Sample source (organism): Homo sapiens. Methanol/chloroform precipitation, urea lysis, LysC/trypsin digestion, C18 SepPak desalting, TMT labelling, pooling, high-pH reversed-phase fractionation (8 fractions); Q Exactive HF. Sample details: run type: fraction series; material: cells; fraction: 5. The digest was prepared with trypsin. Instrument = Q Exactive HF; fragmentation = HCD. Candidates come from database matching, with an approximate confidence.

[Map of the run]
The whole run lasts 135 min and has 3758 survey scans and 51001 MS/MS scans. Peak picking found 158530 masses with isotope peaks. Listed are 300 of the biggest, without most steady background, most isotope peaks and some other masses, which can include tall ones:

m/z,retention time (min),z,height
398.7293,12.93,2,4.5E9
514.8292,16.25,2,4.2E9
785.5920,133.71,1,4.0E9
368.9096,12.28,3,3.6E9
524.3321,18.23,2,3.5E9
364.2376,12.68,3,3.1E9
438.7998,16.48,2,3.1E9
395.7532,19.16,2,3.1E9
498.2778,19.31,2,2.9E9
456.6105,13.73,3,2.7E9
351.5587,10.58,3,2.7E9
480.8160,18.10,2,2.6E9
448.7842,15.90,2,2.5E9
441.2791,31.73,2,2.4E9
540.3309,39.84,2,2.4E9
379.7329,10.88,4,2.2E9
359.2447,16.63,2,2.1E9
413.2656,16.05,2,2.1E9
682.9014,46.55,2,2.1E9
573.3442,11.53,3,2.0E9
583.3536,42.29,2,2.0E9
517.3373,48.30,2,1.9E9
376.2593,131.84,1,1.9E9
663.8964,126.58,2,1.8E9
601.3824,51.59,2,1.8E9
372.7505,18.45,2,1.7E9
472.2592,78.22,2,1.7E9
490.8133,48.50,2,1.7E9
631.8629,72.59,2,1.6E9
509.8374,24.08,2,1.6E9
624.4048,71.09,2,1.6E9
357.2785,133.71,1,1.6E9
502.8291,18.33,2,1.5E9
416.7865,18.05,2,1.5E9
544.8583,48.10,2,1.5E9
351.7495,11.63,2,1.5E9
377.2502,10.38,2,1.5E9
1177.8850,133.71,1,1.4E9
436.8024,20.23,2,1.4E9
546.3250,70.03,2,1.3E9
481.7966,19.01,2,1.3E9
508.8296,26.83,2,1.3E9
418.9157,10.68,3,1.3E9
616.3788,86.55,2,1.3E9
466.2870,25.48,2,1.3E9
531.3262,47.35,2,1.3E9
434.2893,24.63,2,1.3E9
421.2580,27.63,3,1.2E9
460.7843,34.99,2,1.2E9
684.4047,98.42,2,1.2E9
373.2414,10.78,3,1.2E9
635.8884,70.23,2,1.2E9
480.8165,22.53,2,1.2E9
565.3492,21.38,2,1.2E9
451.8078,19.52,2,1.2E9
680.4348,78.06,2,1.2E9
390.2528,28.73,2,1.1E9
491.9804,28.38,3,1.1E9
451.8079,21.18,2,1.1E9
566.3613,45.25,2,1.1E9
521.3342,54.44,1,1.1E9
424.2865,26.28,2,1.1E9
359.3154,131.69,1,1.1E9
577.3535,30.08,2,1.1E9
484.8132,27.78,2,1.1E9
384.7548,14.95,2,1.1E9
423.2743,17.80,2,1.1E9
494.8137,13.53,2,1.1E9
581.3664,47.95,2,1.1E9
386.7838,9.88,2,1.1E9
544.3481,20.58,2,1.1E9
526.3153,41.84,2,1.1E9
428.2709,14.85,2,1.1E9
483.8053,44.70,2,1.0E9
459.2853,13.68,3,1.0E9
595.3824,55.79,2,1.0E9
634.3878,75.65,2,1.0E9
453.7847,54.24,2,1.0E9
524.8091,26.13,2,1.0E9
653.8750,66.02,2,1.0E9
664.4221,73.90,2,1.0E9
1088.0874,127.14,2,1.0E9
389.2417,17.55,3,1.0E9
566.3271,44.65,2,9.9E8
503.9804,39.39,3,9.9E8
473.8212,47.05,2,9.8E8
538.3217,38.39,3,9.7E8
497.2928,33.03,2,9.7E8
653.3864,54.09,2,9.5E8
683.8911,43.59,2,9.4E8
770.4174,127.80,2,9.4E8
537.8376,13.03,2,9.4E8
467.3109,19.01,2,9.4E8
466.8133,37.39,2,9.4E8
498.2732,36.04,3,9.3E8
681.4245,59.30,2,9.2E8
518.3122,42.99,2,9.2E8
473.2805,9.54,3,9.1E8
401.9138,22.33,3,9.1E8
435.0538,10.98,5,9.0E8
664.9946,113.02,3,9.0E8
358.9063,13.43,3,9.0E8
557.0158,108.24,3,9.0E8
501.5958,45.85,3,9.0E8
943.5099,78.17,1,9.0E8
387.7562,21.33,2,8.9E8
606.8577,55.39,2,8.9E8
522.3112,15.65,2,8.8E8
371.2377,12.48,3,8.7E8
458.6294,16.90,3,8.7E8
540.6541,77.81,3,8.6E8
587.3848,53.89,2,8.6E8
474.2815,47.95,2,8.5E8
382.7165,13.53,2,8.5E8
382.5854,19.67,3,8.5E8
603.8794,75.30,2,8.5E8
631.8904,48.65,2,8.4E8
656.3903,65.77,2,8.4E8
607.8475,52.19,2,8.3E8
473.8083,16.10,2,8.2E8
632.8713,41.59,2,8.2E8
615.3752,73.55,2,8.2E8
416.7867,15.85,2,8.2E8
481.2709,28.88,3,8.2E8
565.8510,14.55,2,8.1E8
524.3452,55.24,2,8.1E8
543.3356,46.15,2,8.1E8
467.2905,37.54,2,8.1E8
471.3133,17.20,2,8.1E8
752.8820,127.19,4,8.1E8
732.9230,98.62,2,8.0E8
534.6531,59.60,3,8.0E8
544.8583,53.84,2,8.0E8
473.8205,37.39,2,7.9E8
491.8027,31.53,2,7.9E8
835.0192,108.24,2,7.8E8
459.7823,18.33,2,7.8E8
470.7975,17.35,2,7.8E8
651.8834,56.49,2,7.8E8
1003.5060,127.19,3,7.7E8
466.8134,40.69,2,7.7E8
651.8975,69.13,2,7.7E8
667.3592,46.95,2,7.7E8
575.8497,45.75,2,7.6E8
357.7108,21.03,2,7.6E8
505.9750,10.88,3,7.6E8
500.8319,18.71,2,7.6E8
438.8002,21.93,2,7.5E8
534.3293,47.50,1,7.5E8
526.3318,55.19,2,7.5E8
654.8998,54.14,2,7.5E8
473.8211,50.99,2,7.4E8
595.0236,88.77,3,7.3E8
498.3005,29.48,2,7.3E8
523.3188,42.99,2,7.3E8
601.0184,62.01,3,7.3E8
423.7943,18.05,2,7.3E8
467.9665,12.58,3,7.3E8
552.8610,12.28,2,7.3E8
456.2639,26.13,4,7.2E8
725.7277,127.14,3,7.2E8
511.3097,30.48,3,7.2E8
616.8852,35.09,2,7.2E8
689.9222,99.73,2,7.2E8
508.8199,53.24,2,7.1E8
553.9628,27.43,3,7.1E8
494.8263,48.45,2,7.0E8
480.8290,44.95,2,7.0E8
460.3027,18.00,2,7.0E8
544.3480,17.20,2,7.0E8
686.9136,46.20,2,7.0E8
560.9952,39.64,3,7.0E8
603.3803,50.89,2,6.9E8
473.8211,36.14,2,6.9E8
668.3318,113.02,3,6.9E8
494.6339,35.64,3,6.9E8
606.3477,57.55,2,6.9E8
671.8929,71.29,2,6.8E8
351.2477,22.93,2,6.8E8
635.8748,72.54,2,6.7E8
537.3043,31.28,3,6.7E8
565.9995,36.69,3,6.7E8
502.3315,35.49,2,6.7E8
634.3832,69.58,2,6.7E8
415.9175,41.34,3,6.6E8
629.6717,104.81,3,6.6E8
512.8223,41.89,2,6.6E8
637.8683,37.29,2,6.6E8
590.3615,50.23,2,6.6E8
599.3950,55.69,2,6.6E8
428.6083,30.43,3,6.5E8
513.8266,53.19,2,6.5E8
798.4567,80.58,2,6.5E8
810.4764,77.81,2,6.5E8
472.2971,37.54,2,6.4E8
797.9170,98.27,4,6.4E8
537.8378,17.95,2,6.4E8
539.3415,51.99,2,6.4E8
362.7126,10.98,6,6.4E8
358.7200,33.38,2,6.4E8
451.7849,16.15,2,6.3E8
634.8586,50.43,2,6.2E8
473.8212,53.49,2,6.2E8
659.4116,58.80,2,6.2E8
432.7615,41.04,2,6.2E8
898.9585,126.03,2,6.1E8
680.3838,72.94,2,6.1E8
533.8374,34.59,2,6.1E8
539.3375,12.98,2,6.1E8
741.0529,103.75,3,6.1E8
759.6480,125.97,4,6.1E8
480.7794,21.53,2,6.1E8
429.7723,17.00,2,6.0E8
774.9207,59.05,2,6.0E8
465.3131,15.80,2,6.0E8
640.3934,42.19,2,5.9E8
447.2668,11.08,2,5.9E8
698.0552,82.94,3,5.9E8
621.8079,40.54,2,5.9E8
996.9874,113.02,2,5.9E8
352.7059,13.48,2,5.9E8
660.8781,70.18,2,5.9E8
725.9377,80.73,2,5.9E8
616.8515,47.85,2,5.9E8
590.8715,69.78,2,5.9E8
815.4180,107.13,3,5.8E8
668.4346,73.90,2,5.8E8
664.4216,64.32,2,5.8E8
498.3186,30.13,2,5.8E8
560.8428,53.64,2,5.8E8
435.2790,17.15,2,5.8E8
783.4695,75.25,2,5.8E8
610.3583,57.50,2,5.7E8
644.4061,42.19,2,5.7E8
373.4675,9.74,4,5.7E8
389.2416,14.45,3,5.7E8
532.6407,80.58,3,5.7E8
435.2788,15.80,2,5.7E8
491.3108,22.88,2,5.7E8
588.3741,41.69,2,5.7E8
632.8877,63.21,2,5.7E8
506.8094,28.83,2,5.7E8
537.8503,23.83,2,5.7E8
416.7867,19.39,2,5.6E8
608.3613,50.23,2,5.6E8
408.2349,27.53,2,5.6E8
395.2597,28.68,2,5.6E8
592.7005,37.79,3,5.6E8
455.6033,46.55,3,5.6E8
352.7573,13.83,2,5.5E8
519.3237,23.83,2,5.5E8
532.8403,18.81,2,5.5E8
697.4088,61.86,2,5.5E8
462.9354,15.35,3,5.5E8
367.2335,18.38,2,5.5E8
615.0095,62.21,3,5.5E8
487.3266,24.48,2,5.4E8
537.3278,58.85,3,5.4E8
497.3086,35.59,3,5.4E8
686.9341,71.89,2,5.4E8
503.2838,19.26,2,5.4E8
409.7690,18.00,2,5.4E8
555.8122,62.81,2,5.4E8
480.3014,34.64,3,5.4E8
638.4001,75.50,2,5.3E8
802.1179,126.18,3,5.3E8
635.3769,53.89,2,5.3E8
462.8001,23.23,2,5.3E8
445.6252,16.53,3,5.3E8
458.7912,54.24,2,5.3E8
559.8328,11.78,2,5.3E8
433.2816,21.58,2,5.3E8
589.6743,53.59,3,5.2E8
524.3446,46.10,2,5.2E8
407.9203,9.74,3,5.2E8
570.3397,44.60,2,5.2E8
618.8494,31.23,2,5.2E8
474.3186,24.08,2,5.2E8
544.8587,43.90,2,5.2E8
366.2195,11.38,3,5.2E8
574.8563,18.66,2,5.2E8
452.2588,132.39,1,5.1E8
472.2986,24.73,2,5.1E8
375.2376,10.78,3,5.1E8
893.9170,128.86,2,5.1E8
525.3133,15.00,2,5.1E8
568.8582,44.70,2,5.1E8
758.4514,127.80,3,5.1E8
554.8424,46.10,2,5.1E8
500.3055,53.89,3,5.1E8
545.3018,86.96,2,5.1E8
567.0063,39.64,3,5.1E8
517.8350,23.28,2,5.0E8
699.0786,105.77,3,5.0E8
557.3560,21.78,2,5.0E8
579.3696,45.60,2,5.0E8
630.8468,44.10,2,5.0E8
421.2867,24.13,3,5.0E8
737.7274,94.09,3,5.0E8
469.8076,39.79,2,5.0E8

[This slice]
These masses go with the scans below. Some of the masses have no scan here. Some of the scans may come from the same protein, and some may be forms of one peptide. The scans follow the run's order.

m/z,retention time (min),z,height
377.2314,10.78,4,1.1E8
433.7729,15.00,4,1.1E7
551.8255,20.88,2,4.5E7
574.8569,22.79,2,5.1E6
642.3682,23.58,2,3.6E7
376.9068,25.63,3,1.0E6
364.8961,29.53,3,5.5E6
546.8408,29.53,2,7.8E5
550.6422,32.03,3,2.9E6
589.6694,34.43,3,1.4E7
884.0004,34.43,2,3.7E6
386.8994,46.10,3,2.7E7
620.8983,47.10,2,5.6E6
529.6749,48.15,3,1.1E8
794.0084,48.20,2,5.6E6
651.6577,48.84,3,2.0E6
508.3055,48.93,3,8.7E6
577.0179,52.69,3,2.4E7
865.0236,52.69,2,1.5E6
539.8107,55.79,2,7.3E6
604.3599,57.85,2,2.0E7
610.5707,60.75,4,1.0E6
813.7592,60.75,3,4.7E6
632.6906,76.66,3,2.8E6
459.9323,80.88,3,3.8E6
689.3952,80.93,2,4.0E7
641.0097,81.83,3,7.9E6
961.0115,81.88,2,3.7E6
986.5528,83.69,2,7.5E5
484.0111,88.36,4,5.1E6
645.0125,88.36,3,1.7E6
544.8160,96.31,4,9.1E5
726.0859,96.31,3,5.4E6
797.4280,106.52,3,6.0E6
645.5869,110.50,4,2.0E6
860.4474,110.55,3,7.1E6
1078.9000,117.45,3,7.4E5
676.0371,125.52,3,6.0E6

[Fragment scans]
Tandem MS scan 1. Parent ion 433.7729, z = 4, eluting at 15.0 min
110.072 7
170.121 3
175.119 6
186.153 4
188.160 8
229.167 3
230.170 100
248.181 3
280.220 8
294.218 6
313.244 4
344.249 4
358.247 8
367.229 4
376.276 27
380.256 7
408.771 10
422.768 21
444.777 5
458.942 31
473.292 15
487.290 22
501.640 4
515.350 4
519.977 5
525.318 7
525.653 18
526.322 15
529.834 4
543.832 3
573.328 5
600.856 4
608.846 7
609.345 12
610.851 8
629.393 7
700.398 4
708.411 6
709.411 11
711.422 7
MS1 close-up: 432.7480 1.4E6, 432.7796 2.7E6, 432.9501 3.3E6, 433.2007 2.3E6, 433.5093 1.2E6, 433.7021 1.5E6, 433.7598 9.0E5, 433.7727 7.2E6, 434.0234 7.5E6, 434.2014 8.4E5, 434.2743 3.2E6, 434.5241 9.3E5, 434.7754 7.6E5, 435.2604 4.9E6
Ion assignments:
376.276 y1
380.256 y4^2
444.777 y5^2
573.328 y7^2
294.218 b1^2
358.247 b2^2
422.768 b3^2
487.290 b4^2
543.832 b5^2
600.856 b6^2
515.350 y2-NH3
629.393 y3-NH3
230.170 cleaved tag
Proposed sequence: [TMT6plex]-K[TMT6plex]QEELNRK[TMT6plex]
Confidence: 99%

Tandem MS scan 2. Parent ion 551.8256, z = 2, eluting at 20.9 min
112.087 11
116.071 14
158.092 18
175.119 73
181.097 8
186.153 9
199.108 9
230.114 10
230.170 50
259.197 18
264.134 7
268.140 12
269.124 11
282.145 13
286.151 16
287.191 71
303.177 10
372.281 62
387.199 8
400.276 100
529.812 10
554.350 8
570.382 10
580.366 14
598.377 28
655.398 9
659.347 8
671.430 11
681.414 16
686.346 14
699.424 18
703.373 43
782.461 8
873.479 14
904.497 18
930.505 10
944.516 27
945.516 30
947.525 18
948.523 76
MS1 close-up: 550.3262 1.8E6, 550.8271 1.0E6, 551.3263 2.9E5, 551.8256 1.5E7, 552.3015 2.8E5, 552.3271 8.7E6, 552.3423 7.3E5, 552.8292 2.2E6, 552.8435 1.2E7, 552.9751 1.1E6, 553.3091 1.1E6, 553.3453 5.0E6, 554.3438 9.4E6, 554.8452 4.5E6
Ion assignments:
175.119 y1
303.177 y2
703.373 y6
287.191 b1
400.276 b2
598.377 b4
699.424 b5
158.092 y1-NH3
286.151 y2-NH3
387.199 y3-NH3
686.346 y6-NH3
580.366 b4-H2O
681.414 b5-H2O
782.461 b6-H2O
259.197 a1
372.281 a2
570.382 a4
671.430 a5
181.097 int PT-H2O
199.108 int PT
230.114 int TQ
112.087 imm(R-NH3)
230.170 cleaved tag
Proposed sequence: [TMT6plex]-GLPTTTQR
Confidence: 99%

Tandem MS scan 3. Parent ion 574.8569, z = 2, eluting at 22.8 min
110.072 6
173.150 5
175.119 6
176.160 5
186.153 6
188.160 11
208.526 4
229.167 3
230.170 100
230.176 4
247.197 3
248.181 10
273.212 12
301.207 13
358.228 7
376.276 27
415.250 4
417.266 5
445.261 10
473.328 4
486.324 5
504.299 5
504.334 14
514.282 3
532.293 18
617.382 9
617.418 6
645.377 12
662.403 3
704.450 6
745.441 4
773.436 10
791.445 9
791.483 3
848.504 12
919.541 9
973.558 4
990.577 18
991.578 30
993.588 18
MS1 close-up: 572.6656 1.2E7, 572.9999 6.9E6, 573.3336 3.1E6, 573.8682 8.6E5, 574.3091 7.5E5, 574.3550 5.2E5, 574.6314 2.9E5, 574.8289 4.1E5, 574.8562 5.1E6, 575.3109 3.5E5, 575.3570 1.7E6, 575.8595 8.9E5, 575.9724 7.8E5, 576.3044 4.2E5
Ion assignments:
376.276 y1
504.334 y2
617.418 y3
704.450 y4
791.483 y5
848.504 y6
301.207 b1
358.228 b2
445.261 b3
532.293 b4
645.377 b5
773.436 b6
486.324 y2-H2O
514.282 b4-H2O
273.212 a1
417.266 a3
504.299 a4
617.382 a5
745.441 a6
230.170 cleaved tag
Proposed sequence: [TMT6plex]-AGSSLQK[TMT6plex]
Confidence: 99%

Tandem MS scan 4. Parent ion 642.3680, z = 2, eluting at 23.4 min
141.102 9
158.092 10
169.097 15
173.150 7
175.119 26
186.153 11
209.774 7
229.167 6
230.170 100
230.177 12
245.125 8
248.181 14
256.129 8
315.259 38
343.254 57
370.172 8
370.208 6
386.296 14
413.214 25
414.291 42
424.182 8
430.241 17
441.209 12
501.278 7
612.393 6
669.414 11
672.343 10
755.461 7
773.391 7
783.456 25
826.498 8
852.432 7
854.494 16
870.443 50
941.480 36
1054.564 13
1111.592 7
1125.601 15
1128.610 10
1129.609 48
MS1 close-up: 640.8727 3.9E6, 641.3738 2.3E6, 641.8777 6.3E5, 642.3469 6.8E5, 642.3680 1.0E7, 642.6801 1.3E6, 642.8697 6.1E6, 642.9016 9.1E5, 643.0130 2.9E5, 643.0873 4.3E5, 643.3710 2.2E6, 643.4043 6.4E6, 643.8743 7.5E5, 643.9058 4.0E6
Ion assignments:
175.119 y1
430.241 y4
501.278 y5
672.343 y7
773.391 y8
870.443 y9
941.480 y10
343.254 b1
414.291 b2
612.393 b4
669.414 b5
783.456 b6
854.494 b7
158.092 y1-NH3
245.125 y2-NH3
413.214 y4-NH3
852.432 y9-H2O
315.259 a1
386.296 a2
755.461 a6
826.498 a7
141.102 int AP-CO
169.097 int AP
256.129 int PTG
370.172 int PTGN
441.209 int PTGNA
230.170 cleaved tag
Proposed sequence: [TMT6plex]-LAPTGNAPASR
Confidence: 99%

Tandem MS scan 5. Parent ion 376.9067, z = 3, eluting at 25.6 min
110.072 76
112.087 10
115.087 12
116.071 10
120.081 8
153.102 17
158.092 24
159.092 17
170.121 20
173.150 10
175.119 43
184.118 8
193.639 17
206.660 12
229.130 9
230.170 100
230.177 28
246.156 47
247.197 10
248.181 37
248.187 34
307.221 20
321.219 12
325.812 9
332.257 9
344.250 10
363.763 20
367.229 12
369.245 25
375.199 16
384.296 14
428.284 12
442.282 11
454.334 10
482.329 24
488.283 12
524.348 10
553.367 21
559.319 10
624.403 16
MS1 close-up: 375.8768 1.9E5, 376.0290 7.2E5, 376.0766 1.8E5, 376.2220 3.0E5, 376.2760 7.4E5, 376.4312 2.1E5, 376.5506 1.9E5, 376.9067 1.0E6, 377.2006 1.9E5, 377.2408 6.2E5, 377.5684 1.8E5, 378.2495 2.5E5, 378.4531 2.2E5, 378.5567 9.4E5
Ion assignments:
175.119 y1
246.156 y2
375.199 y3
488.283 y4
559.319 y5
193.639 b1^2
321.219 b4^2
442.282 b6^2
158.092 y1-NH3
229.130 y2-NH3
482.329 b2-NH3
553.367 b3-NH3
624.403 b4-NH3
369.245 b5-NH3^2
112.087 imm(R-NH3)
230.170 cleaved tag
Proposed sequence: [TMT6plex]-RLAALEAR
Confidence: 99%

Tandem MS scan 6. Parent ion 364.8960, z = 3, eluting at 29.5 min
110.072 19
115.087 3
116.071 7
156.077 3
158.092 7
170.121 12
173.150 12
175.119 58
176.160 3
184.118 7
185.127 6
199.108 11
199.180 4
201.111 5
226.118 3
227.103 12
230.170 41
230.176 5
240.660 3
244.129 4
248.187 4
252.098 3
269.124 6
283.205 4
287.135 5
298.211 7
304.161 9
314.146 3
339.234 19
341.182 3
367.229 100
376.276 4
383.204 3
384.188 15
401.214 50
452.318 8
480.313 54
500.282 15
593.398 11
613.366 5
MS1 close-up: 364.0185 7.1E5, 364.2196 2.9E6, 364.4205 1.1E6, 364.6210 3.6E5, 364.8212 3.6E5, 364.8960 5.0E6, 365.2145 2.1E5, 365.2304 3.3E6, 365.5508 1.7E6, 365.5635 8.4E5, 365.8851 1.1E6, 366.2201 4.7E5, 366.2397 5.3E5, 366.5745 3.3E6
Ion assignments:
175.119 y1
304.161 y2
401.214 y3
201.111 y3^2
500.282 y4
613.366 y5
367.229 b1
184.118 b1^2
480.313 b2
240.660 b2^2
593.398 b3
158.092 y1-NH3
287.135 y2-NH3
383.204 y3-H2O
384.188 y3-NH3
339.234 a1
452.318 a2
199.108 int PE-CO
227.103 int PE
110.072 imm(H)
230.170 cleaved tag
Proposed sequence: [TMT6plex]-HLLVPER
Confidence: 99%

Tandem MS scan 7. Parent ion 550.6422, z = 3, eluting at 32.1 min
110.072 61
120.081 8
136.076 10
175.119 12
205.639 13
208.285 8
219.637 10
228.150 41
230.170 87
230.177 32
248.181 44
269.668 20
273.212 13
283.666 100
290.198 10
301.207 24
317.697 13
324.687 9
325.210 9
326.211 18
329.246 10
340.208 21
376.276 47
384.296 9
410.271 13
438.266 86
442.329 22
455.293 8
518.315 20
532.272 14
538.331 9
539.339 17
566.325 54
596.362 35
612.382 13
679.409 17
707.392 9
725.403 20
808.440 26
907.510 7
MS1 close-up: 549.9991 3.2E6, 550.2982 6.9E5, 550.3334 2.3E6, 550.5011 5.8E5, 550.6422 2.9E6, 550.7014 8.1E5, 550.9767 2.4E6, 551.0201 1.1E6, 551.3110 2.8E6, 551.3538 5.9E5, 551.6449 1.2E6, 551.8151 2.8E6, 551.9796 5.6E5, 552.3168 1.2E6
Ion assignments:
376.276 y1
539.339 y2
596.362 y3
725.403 y4
301.207 b1
438.266 b2
219.637 b2^2
566.325 b3
283.666 b3^2
679.409 b4
340.208 b4^2
707.392 y4-H2O
808.440 y5-CH4SO
907.510 b6-H2O
273.212 a1
410.271 a2
538.331 a3
110.072 imm(H)
136.076 imm(Y)
230.170 cleaved tag
Proposed sequence: [TMT6plex]-AHQLVM[Oxidation]EGYK[TMT6plex]
Confidence: 99%

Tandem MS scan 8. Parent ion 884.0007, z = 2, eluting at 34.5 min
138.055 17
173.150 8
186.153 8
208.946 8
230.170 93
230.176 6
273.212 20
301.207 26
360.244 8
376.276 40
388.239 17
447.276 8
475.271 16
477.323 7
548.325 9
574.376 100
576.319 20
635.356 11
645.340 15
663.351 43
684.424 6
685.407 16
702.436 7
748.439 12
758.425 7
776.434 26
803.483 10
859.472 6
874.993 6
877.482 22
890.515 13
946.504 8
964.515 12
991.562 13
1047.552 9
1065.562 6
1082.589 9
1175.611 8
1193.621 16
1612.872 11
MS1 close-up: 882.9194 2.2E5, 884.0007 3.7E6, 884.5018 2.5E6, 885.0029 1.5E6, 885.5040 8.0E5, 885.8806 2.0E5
Ion assignments:
376.276 y1
477.323 y2
574.376 y3
702.436 y4
803.483 y5
890.515 y6
991.562 y7
301.207 b1
388.239 b2
475.271 b3
576.319 b4
663.351 b5
776.434 b6
877.482 b7
964.515 b8
1065.562 b9
1193.621 b10
684.424 y4-H2O
685.407 y4-NH3
645.340 b5-H2O
758.425 b6-H2O
859.472 b7-H2O
946.504 b8-H2O
1047.552 b9-H2O
1175.611 b10-H2O
273.212 a1
360.244 a2
447.276 a3
548.325 a4
635.356 a5
748.439 a6
874.993 precursor-H2O^2
230.170 cleaved tag
Proposed sequence: [TMT6plex]-ASSTSLTSTQPTK[TMT6plex]
Confidence: 99%

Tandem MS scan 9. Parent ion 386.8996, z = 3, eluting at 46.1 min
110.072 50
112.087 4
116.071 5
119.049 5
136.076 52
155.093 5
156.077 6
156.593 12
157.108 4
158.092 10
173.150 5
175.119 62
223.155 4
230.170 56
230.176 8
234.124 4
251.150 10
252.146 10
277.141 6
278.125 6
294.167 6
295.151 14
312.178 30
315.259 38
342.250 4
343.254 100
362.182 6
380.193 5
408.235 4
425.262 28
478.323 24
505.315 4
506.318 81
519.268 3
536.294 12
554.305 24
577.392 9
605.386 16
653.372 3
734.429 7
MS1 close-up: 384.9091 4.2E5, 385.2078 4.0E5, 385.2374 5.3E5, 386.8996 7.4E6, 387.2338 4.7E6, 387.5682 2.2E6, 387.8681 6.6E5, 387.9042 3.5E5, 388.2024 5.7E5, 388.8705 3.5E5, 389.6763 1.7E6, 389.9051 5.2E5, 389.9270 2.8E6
Ion assignments:
175.119 y1
312.178 y2
156.593 y2^2
425.262 y3
554.305 y4
653.372 y5
343.254 b1
506.318 b2
605.386 b3
734.429 b4
157.108 y1-H2O
158.092 y1-NH3
294.167 y2-H2O
295.151 y2-NH3
408.235 y3-NH3
536.294 y4-H2O
315.259 a1
478.323 a2
577.392 a3
223.155 int LH-CO
251.150 int LH
362.182 int ELH-H2O
380.193 int ELH
110.072 imm(H)
112.087 imm(R-NH3)
136.076 imm(Y)
230.170 cleaved tag
Proposed sequence: [TMT6plex]-LYVELHR
Confidence: 99%

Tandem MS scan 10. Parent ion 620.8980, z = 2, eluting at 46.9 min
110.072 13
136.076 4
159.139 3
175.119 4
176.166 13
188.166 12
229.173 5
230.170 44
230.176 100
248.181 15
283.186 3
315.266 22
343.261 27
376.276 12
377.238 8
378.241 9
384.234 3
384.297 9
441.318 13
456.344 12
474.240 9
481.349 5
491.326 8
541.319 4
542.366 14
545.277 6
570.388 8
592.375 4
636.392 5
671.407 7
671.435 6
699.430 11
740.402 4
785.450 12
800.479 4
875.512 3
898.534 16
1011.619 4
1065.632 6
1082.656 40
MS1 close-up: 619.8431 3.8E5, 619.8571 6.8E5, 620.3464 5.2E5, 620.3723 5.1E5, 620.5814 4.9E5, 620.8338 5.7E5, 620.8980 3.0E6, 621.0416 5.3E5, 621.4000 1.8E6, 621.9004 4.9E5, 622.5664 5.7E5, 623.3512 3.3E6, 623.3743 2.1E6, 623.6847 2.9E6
Ion assignments: nothing assigned
Proposed sequence: unknown

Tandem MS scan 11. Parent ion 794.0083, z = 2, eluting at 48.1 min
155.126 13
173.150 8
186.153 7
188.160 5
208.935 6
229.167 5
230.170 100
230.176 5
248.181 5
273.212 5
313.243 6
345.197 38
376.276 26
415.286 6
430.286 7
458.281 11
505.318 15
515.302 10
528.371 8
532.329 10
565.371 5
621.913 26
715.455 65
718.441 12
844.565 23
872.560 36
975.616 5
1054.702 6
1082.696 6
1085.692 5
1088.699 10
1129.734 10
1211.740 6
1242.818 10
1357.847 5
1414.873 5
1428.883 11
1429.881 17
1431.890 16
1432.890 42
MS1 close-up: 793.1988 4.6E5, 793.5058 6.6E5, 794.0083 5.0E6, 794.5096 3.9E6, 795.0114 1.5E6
Ion assignments:
376.276 y1
505.318 y2
715.455 y4
1129.734 y6
565.371 y6^2
1242.818 y7
621.913 y7^2
345.197 b1
458.281 b2
515.302 b3
872.560 b4
1082.696 b6
1211.740 b7
1054.702 y5-H2O
430.286 a2
844.565 a4
415.286 int GK[TMT6plex]
528.371 int IGK[TMT6plex]
230.170 cleaved tag
Proposed sequence: [TMT6plex]-DIGK[TMT6plex]PIEK[TMT6plex]
Confidence: 99%

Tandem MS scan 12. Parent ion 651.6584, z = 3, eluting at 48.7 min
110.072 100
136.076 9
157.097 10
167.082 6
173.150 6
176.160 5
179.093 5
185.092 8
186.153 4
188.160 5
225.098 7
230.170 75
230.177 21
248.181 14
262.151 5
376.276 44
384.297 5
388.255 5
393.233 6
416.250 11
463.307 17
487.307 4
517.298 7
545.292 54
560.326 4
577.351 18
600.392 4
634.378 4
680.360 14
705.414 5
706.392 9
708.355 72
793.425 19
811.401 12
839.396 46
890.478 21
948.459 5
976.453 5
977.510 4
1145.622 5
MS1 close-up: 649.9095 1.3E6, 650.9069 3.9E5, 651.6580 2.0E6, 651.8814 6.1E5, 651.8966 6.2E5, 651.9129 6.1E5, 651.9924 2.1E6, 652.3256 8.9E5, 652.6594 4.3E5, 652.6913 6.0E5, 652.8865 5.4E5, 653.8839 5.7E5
Ion assignments:
376.276 y1
463.307 y2
577.351 y3
706.392 y4
793.425 y5
890.478 y6
977.510 y7
416.250 b1
545.292 b2
708.355 b3
839.396 b4
976.453 b5
560.326 y3-NH3
388.255 a1
517.298 a2
680.360 a3
811.401 a4
948.459 a5
157.097 int SP-CO
167.082 int SP-H2O
185.092 int SP
225.098 int HS
110.072 imm(H)
136.076 imm(Y)
230.170 cleaved tag
Proposed sequence: [TMT6plex]-WEYMHSPSENSK[TMT6plex]
Confidence: 99%

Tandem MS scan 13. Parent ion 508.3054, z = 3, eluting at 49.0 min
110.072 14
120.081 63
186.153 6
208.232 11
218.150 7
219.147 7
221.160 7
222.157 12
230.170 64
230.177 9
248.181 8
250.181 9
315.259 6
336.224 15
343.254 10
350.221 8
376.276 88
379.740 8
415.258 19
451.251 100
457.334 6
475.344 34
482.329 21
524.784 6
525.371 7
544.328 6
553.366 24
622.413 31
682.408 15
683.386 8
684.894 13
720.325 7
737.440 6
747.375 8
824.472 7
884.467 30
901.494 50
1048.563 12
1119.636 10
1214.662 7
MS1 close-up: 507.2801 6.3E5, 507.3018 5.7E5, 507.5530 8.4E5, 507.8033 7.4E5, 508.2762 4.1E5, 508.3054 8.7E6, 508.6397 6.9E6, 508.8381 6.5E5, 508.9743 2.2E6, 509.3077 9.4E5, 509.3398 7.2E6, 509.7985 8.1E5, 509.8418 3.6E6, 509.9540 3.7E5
Ion assignments:
376.276 y1
475.344 y2
622.413 y3
737.440 y4
824.472 y5
343.254 b1
250.181 b2^2
350.221 b4^2
901.494 b6
451.251 b6^2
1048.563 b7
524.784 b7^2
457.334 y2-H2O
482.329 b2-NH3
553.366 b3-NH3
682.408 b4-NH3
884.467 b6-NH3
315.259 a1
120.081 imm(F)
230.170 cleaved tag
Proposed sequence: [TMT6plex]-LRAESDFVK[TMT6plex]
Confidence: 99%

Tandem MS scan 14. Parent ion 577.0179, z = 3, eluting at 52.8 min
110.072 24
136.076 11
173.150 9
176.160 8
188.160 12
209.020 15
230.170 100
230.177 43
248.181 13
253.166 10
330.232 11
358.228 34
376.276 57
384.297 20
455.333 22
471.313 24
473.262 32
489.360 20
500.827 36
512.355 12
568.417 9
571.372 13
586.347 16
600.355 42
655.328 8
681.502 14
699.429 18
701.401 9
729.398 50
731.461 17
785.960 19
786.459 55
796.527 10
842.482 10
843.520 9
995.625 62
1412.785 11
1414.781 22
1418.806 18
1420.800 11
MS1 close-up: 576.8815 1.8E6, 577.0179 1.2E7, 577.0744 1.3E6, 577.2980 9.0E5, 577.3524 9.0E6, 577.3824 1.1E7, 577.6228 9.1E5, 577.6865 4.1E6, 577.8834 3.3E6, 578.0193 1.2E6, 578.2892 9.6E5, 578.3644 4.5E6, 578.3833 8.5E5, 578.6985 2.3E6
Ion assignments:
376.276 y1
489.360 y2
330.232 y4^2
796.527 y5
358.228 b1
471.313 b2
731.461 b4
110.072 imm(H)
230.170 cleaved tag
Proposed sequence: [TMT6plex]-QLLFSDHAVLK[TMT6plex]
Confidence: 99%

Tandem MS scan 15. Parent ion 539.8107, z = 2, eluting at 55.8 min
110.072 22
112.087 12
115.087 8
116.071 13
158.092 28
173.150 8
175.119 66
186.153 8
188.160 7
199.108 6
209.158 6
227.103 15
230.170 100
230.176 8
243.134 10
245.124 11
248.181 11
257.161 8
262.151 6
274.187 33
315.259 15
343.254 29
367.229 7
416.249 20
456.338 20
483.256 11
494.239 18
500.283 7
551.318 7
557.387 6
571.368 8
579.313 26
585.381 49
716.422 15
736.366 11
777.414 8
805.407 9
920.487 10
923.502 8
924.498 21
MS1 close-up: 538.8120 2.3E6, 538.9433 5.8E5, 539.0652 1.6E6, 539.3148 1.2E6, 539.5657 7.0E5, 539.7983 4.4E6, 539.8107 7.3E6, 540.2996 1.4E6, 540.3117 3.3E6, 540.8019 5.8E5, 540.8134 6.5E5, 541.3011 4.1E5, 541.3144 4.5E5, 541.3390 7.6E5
Ion assignments:
175.119 y1
262.151 y2
494.239 y4
736.366 y6
343.254 b1
456.338 b2
585.381 b3
716.422 b4
158.092 y1-NH3
245.124 y2-NH3
315.259 a1
557.387 a3
112.087 imm(R-NH3)
230.170 cleaved tag
Proposed sequence: [TMT6plex]-LLEMTSR
Confidence: 99%

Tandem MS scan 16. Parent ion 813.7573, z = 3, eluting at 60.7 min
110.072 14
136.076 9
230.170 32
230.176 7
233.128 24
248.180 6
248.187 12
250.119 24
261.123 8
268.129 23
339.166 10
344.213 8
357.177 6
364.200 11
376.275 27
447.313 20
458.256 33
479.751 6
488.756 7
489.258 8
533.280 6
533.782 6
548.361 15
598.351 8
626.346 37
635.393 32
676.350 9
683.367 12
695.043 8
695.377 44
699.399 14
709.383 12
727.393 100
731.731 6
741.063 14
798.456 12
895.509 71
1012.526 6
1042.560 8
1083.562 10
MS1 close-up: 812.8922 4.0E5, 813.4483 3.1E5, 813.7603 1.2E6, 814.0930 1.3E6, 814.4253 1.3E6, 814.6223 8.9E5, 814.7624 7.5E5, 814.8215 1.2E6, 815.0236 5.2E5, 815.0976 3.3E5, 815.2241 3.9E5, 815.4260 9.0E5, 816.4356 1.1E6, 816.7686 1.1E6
Ion assignments:
376.275 y1
447.313 y2
548.361 y3
635.393 y4
798.456 y5
895.509 y6
344.213 b1
458.256 b2
626.346 b4
727.393 b5
1012.526 b8
1083.562 b9
709.383 b5-H2O
598.351 a4
699.399 a5
233.128 int PY-CO
261.123 int PY
357.177 int ATPS
136.076 imm(Y)
230.170 cleaved tag
Proposed sequence: [TMT6plex]-NNPATPSTAMGSSVPYSTAK[TMT6plex]
Confidence: 99%

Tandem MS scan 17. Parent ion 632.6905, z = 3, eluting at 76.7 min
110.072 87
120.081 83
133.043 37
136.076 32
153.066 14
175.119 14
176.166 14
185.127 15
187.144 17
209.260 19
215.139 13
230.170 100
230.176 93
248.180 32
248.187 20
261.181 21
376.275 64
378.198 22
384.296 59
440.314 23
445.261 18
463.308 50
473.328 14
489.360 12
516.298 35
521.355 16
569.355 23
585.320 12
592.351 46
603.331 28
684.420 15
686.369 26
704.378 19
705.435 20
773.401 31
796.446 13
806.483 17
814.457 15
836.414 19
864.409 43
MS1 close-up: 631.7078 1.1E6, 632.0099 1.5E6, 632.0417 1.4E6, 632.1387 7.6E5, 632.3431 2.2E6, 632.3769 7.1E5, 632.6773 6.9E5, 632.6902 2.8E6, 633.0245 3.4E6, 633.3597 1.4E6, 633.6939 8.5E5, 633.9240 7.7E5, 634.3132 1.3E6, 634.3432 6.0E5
Ion assignments:
376.275 y1
463.308 y2
592.351 y3
705.435 y4
806.483 y5
445.261 b3
516.298 b4
603.331 b5
704.378 b6
864.409 b7
585.320 b5-H2O
686.369 b6-H2O
836.414 a7
133.043 imm(C(cam))
230.170 cleaved tag
Proposed sequence: [TMT6plex]-GSAASTC[Carbamidomethyl]ILTIESK[TMT6plex]
Confidence: 99%

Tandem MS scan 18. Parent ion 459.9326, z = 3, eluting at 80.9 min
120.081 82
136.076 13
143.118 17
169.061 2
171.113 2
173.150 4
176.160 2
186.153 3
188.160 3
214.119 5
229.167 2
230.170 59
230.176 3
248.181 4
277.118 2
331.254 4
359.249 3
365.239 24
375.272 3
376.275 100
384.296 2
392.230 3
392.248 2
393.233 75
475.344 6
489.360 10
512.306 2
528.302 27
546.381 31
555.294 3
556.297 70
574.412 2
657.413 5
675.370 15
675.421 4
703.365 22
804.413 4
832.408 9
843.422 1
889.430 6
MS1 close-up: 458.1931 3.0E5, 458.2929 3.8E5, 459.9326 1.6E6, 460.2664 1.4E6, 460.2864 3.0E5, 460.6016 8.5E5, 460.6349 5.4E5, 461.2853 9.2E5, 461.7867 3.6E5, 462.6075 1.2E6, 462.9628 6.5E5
Ion assignments:
376.275 y1
489.360 y2
546.381 y3
675.421 y4
393.233 b1
556.297 b2
703.365 b3
832.408 b4
889.430 b5
359.249 y1-NH3
657.413 y4-H2O
365.239 a1
528.302 a2
675.370 a3
804.413 a4
143.118 int GI-CO
171.113 int GI
277.118 int FE
120.081 imm(F)
136.076 imm(Y)
230.170 cleaved tag
Proposed sequence: [TMT6plex]-YYFEGIK[TMT6plex]
Confidence: 99%

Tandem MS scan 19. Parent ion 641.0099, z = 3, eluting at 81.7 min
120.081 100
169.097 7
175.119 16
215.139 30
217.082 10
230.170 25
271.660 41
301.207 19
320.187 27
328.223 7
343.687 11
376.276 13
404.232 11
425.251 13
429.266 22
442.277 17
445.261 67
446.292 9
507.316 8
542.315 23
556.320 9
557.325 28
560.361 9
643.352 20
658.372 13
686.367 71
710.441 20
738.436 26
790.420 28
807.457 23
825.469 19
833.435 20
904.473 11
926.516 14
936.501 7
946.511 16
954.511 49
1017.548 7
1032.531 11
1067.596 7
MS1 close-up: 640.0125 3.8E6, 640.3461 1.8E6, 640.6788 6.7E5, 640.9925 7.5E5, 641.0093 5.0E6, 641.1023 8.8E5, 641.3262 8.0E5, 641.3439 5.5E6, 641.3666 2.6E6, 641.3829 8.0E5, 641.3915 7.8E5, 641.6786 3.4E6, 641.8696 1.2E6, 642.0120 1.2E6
Ion assignments:
175.119 y1
442.277 y4
556.320 y5
643.352 y6
790.420 y7
946.511 y9
1017.548 y10
301.207 b1
429.266 b2
557.325 b3
686.367 b4
833.435 b5
904.473 b6
1032.531 b8
425.251 y4-NH3
658.372 a4
169.097 int PA
120.081 imm(F)
230.170 cleaved tag
Proposed sequence: [TMT6plex]-AQQEFAAGVFSNPAVR
Confidence: 99%

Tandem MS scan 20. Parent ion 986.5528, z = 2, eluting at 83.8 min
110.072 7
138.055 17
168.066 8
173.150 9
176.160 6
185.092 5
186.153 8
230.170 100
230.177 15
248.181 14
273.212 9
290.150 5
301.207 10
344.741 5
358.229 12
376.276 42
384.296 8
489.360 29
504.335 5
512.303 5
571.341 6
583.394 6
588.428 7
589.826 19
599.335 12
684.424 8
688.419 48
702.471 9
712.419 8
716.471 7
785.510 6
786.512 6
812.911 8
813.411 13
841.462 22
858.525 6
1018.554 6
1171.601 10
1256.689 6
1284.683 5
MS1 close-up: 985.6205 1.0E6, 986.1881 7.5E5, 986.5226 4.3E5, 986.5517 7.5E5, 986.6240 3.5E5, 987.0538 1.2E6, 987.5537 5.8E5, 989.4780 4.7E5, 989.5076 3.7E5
Ion assignments:
376.276 y1
504.335 y2
688.419 y4
858.525 y6
1018.554 y7
301.207 b1
358.229 b2
512.303 b4
599.335 b5
712.419 b6
841.462 b7
1171.601 b10
1284.683 b11
273.212 a1
571.341 a5
684.424 a6
1256.689 a11
230.170 cleaved tag
Proposed sequence: [TMT6plex]-AGPGSLELC[Carbamidomethyl]GLPSQK[TMT6plex]
Confidence: 99%

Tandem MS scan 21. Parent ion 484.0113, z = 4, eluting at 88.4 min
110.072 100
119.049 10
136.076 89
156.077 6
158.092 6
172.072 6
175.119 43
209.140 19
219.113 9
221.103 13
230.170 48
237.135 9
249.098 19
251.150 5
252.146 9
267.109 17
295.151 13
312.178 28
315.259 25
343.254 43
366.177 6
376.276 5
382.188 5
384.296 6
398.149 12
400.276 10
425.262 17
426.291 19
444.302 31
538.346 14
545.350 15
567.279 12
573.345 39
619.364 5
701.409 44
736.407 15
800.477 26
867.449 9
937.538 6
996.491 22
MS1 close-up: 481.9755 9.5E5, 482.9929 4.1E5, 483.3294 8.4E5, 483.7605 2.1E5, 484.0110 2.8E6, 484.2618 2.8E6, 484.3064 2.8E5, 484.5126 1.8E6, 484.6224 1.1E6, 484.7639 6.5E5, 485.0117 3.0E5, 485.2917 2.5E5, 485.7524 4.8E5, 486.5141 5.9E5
Ion assignments:
175.119 y1
312.178 y2
425.262 y3
538.346 y4
701.409 y5
800.477 y6
937.538 y7
343.254 b1
444.302 b2
573.345 b3
736.407 b4
867.449 b5
996.491 b6
567.279 b7^2
158.092 y1-NH3
295.151 y2-NH3
426.291 b2-H2O
315.259 a1
545.350 a3
209.140 int HV-CO
237.135 int HV
249.098 int EH-H2O
251.150 int IH
267.109 int EH
366.177 int EHV
398.149 int MEH
110.072 imm(H)
136.076 imm(Y)
230.170 cleaved tag
Proposed sequence: [TMT6plex]-ITEYMEHVYLIHR
Confidence: 99%

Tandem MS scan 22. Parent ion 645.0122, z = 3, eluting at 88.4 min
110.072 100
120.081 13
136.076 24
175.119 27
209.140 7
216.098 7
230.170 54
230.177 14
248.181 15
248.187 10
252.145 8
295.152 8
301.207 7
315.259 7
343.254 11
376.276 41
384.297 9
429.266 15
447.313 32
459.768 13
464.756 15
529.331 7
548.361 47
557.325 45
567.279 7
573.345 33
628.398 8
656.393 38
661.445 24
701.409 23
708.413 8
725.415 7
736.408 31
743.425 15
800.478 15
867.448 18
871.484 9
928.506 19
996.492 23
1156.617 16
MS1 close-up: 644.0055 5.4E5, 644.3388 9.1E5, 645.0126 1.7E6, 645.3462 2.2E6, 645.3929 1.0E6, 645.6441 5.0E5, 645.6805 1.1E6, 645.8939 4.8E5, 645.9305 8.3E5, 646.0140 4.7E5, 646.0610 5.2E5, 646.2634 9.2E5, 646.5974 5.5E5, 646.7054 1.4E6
Same neutral mass as scan 21, in a different charge state and at about the same time. Recurring here: that scan's b3, b4, b5, b6, b7^2, y1, y5 and y6.
Ion assignments:
175.119 y1
701.409 y5
800.478 y6
343.254 b1
573.345 b3
736.408 b4
867.448 b5
996.492 b6
567.279 b7^2
295.152 y2-NH3
315.259 a1
708.413 a4
110.072 imm(H)
136.076 imm(Y)
230.170 cleaved tag
Proposed sequence: [TMT6plex]-ITEYMEHVYLIHR
Confidence: 99%

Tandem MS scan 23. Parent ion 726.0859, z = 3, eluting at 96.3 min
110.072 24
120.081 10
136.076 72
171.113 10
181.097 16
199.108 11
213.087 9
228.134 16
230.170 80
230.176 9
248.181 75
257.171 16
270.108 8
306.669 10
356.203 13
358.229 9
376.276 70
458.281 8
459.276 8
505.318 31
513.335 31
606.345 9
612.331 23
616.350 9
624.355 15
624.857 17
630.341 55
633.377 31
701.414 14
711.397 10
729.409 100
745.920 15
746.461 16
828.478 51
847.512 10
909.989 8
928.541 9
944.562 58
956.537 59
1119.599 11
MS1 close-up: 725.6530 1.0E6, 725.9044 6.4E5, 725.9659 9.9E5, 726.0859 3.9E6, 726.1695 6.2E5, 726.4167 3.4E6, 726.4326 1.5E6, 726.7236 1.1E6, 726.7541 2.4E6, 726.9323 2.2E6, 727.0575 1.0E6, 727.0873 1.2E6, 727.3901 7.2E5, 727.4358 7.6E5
Ion assignments:
376.276 y1
505.318 y2
633.377 y3
746.461 y4
847.512 y5
944.562 y6
358.229 b1
630.341 b4
729.409 b5
828.478 b6
956.537 b7
1119.599 b8
616.350 y3-NH3
612.331 b4-H2O
711.397 b5-H2O
701.414 a5
928.541 a7
171.113 int PT-CO
181.097 int PT-H2O
199.108 int PT
228.134 int VQ
136.076 imm(Y)
230.170 cleaved tag
Proposed sequence: [TMT6plex]-QNGTVVQYLPTLQEK[TMT6plex]
Confidence: 99%

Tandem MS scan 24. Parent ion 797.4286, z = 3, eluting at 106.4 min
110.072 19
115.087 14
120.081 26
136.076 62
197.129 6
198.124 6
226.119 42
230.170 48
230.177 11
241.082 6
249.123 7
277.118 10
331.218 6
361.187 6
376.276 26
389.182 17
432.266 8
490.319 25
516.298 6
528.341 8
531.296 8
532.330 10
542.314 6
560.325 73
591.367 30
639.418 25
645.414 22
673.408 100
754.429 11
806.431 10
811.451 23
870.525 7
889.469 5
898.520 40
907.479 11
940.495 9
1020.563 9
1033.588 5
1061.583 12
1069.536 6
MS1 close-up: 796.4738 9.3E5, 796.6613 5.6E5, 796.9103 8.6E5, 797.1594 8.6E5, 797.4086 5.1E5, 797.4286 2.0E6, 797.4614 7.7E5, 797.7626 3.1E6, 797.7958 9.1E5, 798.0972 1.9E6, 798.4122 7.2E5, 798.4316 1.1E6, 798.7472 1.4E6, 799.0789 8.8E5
Ion assignments:
376.276 y1
490.319 y2
591.367 y3
754.429 y4
811.451 y5
940.495 y6
1069.536 y7
331.218 b1
432.266 b2
560.325 b3
673.408 b4
898.520 b6
1061.583 b7
542.314 b3-H2O
532.330 a3
645.414 a4
870.525 a6
1033.588 a7
198.124 int PQ-CO
226.119 int PQ
249.123 int FE-CO
277.118 int FE
389.182 int PQY
120.081 imm(F)
136.076 imm(Y)
230.170 cleaved tag
Proposed sequence: [TMT6plex]-TTQIPQYLFEEGYTNK[TMT6plex]
Confidence: 99%

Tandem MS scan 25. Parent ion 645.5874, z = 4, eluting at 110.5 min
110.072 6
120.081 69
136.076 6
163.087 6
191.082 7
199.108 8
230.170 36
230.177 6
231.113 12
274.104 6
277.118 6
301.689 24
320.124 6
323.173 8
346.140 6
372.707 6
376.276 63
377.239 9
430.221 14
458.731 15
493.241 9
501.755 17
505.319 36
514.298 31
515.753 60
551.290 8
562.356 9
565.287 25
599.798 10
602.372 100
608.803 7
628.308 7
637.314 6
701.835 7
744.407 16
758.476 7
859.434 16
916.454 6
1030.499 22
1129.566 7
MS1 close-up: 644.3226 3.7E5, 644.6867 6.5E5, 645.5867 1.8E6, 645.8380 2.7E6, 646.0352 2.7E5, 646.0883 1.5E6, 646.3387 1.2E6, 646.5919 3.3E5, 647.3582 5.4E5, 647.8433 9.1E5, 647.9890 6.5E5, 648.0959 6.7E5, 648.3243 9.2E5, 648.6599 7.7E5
Ion assignments:
376.276 y1
505.319 y2
602.372 y3
301.689 y3^2
377.239 b1
514.298 b2
323.173 b3^2
744.407 b4
372.707 b4^2
859.434 b5
430.221 b5^2
916.454 b6
458.731 b6^2
1030.499 b7
515.753 b7^2
1129.566 b8
565.287 b8^2
608.803 b9^2
637.314 b10^2
701.835 b11^2
599.798 b9-H2O^2
628.308 b10-H2O^2
274.104 int SGE
277.118 int EF
110.072 imm(H)
120.081 imm(F)
230.170 cleaved tag
Proposed sequence: [TMT6plex]-FHMVDGNVSGEFTDLVPEK[TMT6plex]
Confidence: 99%

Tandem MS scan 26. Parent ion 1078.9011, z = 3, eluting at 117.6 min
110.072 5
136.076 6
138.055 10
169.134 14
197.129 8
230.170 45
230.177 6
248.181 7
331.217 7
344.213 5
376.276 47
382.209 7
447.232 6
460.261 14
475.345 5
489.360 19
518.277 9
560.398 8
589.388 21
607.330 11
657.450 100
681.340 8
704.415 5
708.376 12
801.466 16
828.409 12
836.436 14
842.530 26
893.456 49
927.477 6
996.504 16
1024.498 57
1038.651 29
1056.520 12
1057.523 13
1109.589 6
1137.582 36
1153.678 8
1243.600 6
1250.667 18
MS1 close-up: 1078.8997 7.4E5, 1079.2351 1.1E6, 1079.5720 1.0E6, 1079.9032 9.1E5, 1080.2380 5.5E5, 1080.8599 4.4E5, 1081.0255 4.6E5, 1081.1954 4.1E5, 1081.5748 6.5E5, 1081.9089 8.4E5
Ion assignments:
376.276 y1
489.360 y2
560.398 y3
657.450 y4
842.530 y6
1038.651 y8
1153.678 y9
331.217 b1
460.261 b2
607.330 b3
708.376 b4
836.436 b5
893.456 b6
1024.498 b7
1137.582 b8
1250.667 b9
996.504 a7
1109.589 a8
169.134 int PV-CO
197.129 int PV
382.209 int PVGQ
230.170 cleaved tag
Proposed sequence: [TMT6plex]-TEFTQGMILPTM[Oxidation]NGESVDPVGQPALK[TMT6plex]
Confidence: 99%

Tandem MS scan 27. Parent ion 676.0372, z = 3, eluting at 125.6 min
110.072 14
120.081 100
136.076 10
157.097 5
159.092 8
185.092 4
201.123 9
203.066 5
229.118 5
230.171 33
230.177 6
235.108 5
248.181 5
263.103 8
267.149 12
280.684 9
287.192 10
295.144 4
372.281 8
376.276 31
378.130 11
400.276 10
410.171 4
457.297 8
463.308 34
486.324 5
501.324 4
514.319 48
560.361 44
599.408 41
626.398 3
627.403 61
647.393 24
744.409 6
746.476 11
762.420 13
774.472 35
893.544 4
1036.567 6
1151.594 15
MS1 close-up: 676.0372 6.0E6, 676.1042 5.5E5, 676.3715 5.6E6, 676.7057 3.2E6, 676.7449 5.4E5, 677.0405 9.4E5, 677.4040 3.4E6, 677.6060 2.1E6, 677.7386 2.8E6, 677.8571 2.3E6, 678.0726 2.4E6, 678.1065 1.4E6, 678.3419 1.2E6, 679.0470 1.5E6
Ion assignments:
376.276 y1
463.308 y2
560.361 y3
280.684 y3^2
647.393 y4
762.420 y5
287.192 b1
400.276 b2
457.297 b3
514.319 b4
627.403 b5
774.472 b6
1036.567 b8
1151.594 b9
744.409 y5-H2O
372.281 a2
486.324 a4
599.408 a5
746.476 a6
157.097 int SP-CO
185.092 int SP
201.123 int DL-CO
203.066 int DS
229.118 int DL
235.108 int FD-CO
263.103 int FD
267.149 int FF-CO
295.144 int FF
378.130 int FDD
410.171 int FFD
120.081 imm(F)
230.171 cleaved tag
Proposed sequence: [TMT6plex]-GIGGIFFDDLDSPSK[TMT6plex]
Confidence: 99%

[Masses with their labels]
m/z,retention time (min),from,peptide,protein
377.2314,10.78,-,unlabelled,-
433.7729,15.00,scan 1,[TMT6plex]-K[TMT6plex]QEELNRK[TMT6plex],SCAMP3
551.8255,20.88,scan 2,[TMT6plex]-GLPTTTQR,PABPC4 (or a close relative)
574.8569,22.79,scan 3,[TMT6plex]-AGSSLQK[TMT6plex],DHX16
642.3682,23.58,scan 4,[TMT6plex]-LAPTGNAPASR,PABPC4 (or a close relative)
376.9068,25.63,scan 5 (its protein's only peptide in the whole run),[TMT6plex]-RLAALEAR,ATG16L2 (or a close relative) (rests on one peptide)
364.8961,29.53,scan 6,[TMT6plex]-HLLVPER,NUP214
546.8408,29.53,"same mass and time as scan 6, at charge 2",[TMT6plex]-HLLVPER,NUP214
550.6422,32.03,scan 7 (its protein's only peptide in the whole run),[TMT6plex]-AHQLVM[Oxidation]EGYK[TMT6plex],PPP4C (rests on one peptide)
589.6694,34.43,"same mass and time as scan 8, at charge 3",[TMT6plex]-ASSTSLTSTQPTK[TMT6plex],NUP214
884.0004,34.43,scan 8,[TMT6plex]-ASSTSLTSTQPTK[TMT6plex],NUP214
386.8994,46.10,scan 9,[TMT6plex]-LYVELHR,UBXN1
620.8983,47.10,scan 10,unlabelled,-
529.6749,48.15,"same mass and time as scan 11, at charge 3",[TMT6plex]-DIGK[TMT6plex]PIEK[TMT6plex],EDF1
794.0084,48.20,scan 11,[TMT6plex]-DIGK[TMT6plex]PIEK[TMT6plex],EDF1
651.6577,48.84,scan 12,[TMT6plex]-WEYMHSPSENSK[TMT6plex],CPOX
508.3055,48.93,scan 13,[TMT6plex]-LRAESDFVK[TMT6plex],RRP1B
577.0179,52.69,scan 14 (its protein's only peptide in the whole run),[TMT6plex]-QLLFSDHAVLK[TMT6plex],VEZT (rests on one peptide)
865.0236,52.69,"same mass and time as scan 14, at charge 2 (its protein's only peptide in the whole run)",[TMT6plex]-QLLFSDHAVLK[TMT6plex],VEZT (rests on one peptide)
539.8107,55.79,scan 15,[TMT6plex]-LLEMTSR,RRP1B
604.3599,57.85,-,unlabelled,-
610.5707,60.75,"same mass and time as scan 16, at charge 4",[TMT6plex]-NNPATPSTAMGSSVPYSTAK[TMT6plex],NUP214
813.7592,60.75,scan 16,[TMT6plex]-NNPATPSTAMGSSVPYSTAK[TMT6plex],NUP214
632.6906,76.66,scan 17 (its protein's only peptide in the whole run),[TMT6plex]-GSAASTC[Carbamidomethyl]ILTIESK[TMT6plex],NEXN (rests on one peptide)
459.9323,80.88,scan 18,[TMT6plex]-YYFEGIK[TMT6plex],AHSA1
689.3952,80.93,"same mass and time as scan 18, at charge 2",[TMT6plex]-YYFEGIK[TMT6plex],AHSA1
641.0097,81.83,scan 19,[TMT6plex]-AQQEFAAGVFSNPAVR,SCAMP3
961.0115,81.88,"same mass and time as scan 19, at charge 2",[TMT6plex]-AQQEFAAGVFSNPAVR,SCAMP3
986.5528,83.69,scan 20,[TMT6plex]-AGPGSLELC[Carbamidomethyl]GLPSQK[TMT6plex],RRP1B
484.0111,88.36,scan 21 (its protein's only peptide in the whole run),[TMT6plex]-ITEYMEHVYLIHR,OSBPL2 (rests on one peptide)
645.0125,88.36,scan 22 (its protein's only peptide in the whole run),[TMT6plex]-ITEYMEHVYLIHR,OSBPL2 (rests on one peptide)
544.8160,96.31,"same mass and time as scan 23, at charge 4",[TMT6plex]-QNGTVVQYLPTLQEK[TMT6plex],NUP214
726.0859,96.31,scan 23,[TMT6plex]-QNGTVVQYLPTLQEK[TMT6plex],NUP214
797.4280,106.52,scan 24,[TMT6plex]-TTQIPQYLFEEGYTNK[TMT6plex],DHX16
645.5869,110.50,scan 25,[TMT6plex]-FHMVDGNVSGEFTDLVPEK[TMT6plex],AHSA1
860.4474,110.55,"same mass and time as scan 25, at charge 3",[TMT6plex]-FHMVDGNVSGEFTDLVPEK[TMT6plex],AHSA1
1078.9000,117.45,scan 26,[TMT6plex]-TEFTQGMILPTM[Oxidation]NGESVDPVGQPALK[TMT6plex],AHSA1
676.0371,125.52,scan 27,[TMT6plex]-GIGGIFFDDLDSPSK[TMT6plex],CPOX

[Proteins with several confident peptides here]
- Scans 1 and 19: 2 peptides of Secretory carrier-associated membrane protein 3 (SCAMP3, O14828). These scans cover residues 102-109 and 314-329 of its 347 residues.
- Scans 2 and 4: 2 peptides of Isoform 2 of Polyadenylate-binding protein 4 (PABPC4, Q13310-2). These scans cover residues 465-483 of its 631 residues. Each could also come from a close relative.
- Scans 3 and 24: 2 peptides of Pre-mRNA-splicing factor ATP-dependent RNA helicase DHX16 (DHX16, O60231). These scans cover residues 114-120 and 429-444 of its 1041 residues.
- Scans 6, 8, 16 and 23: 4 peptides of Nuclear pore complex protein Nup214 (NUP214, P35658). These scans cover residues 212-226, 848-854, 1130-1149 and 1352-1364 of its 2090 residues.
- Scans 12 and 27: 2 peptides of Oxygen-dependent coproporphyrinogen-III oxidase, mitochondrial (CPOX, P36551). These scans cover residues 333-347 and 427-438 of its 454 residues.
- Scans 13, 15 and 20: 3 peptides of Ribosomal RNA processing protein 1 homolog B (RRP1B, Q14684). These scans cover residues 307-313, 575-589 and 636-644 of its 758 residues.
- Scans 18, 25 and 26: 3 peptides of Activator of 90 kDa heat shock protein ATPase homolog 1 (AHSA1, O95433). These scans cover residues 157-182, 250-268 and 322-328 of its 338 residues.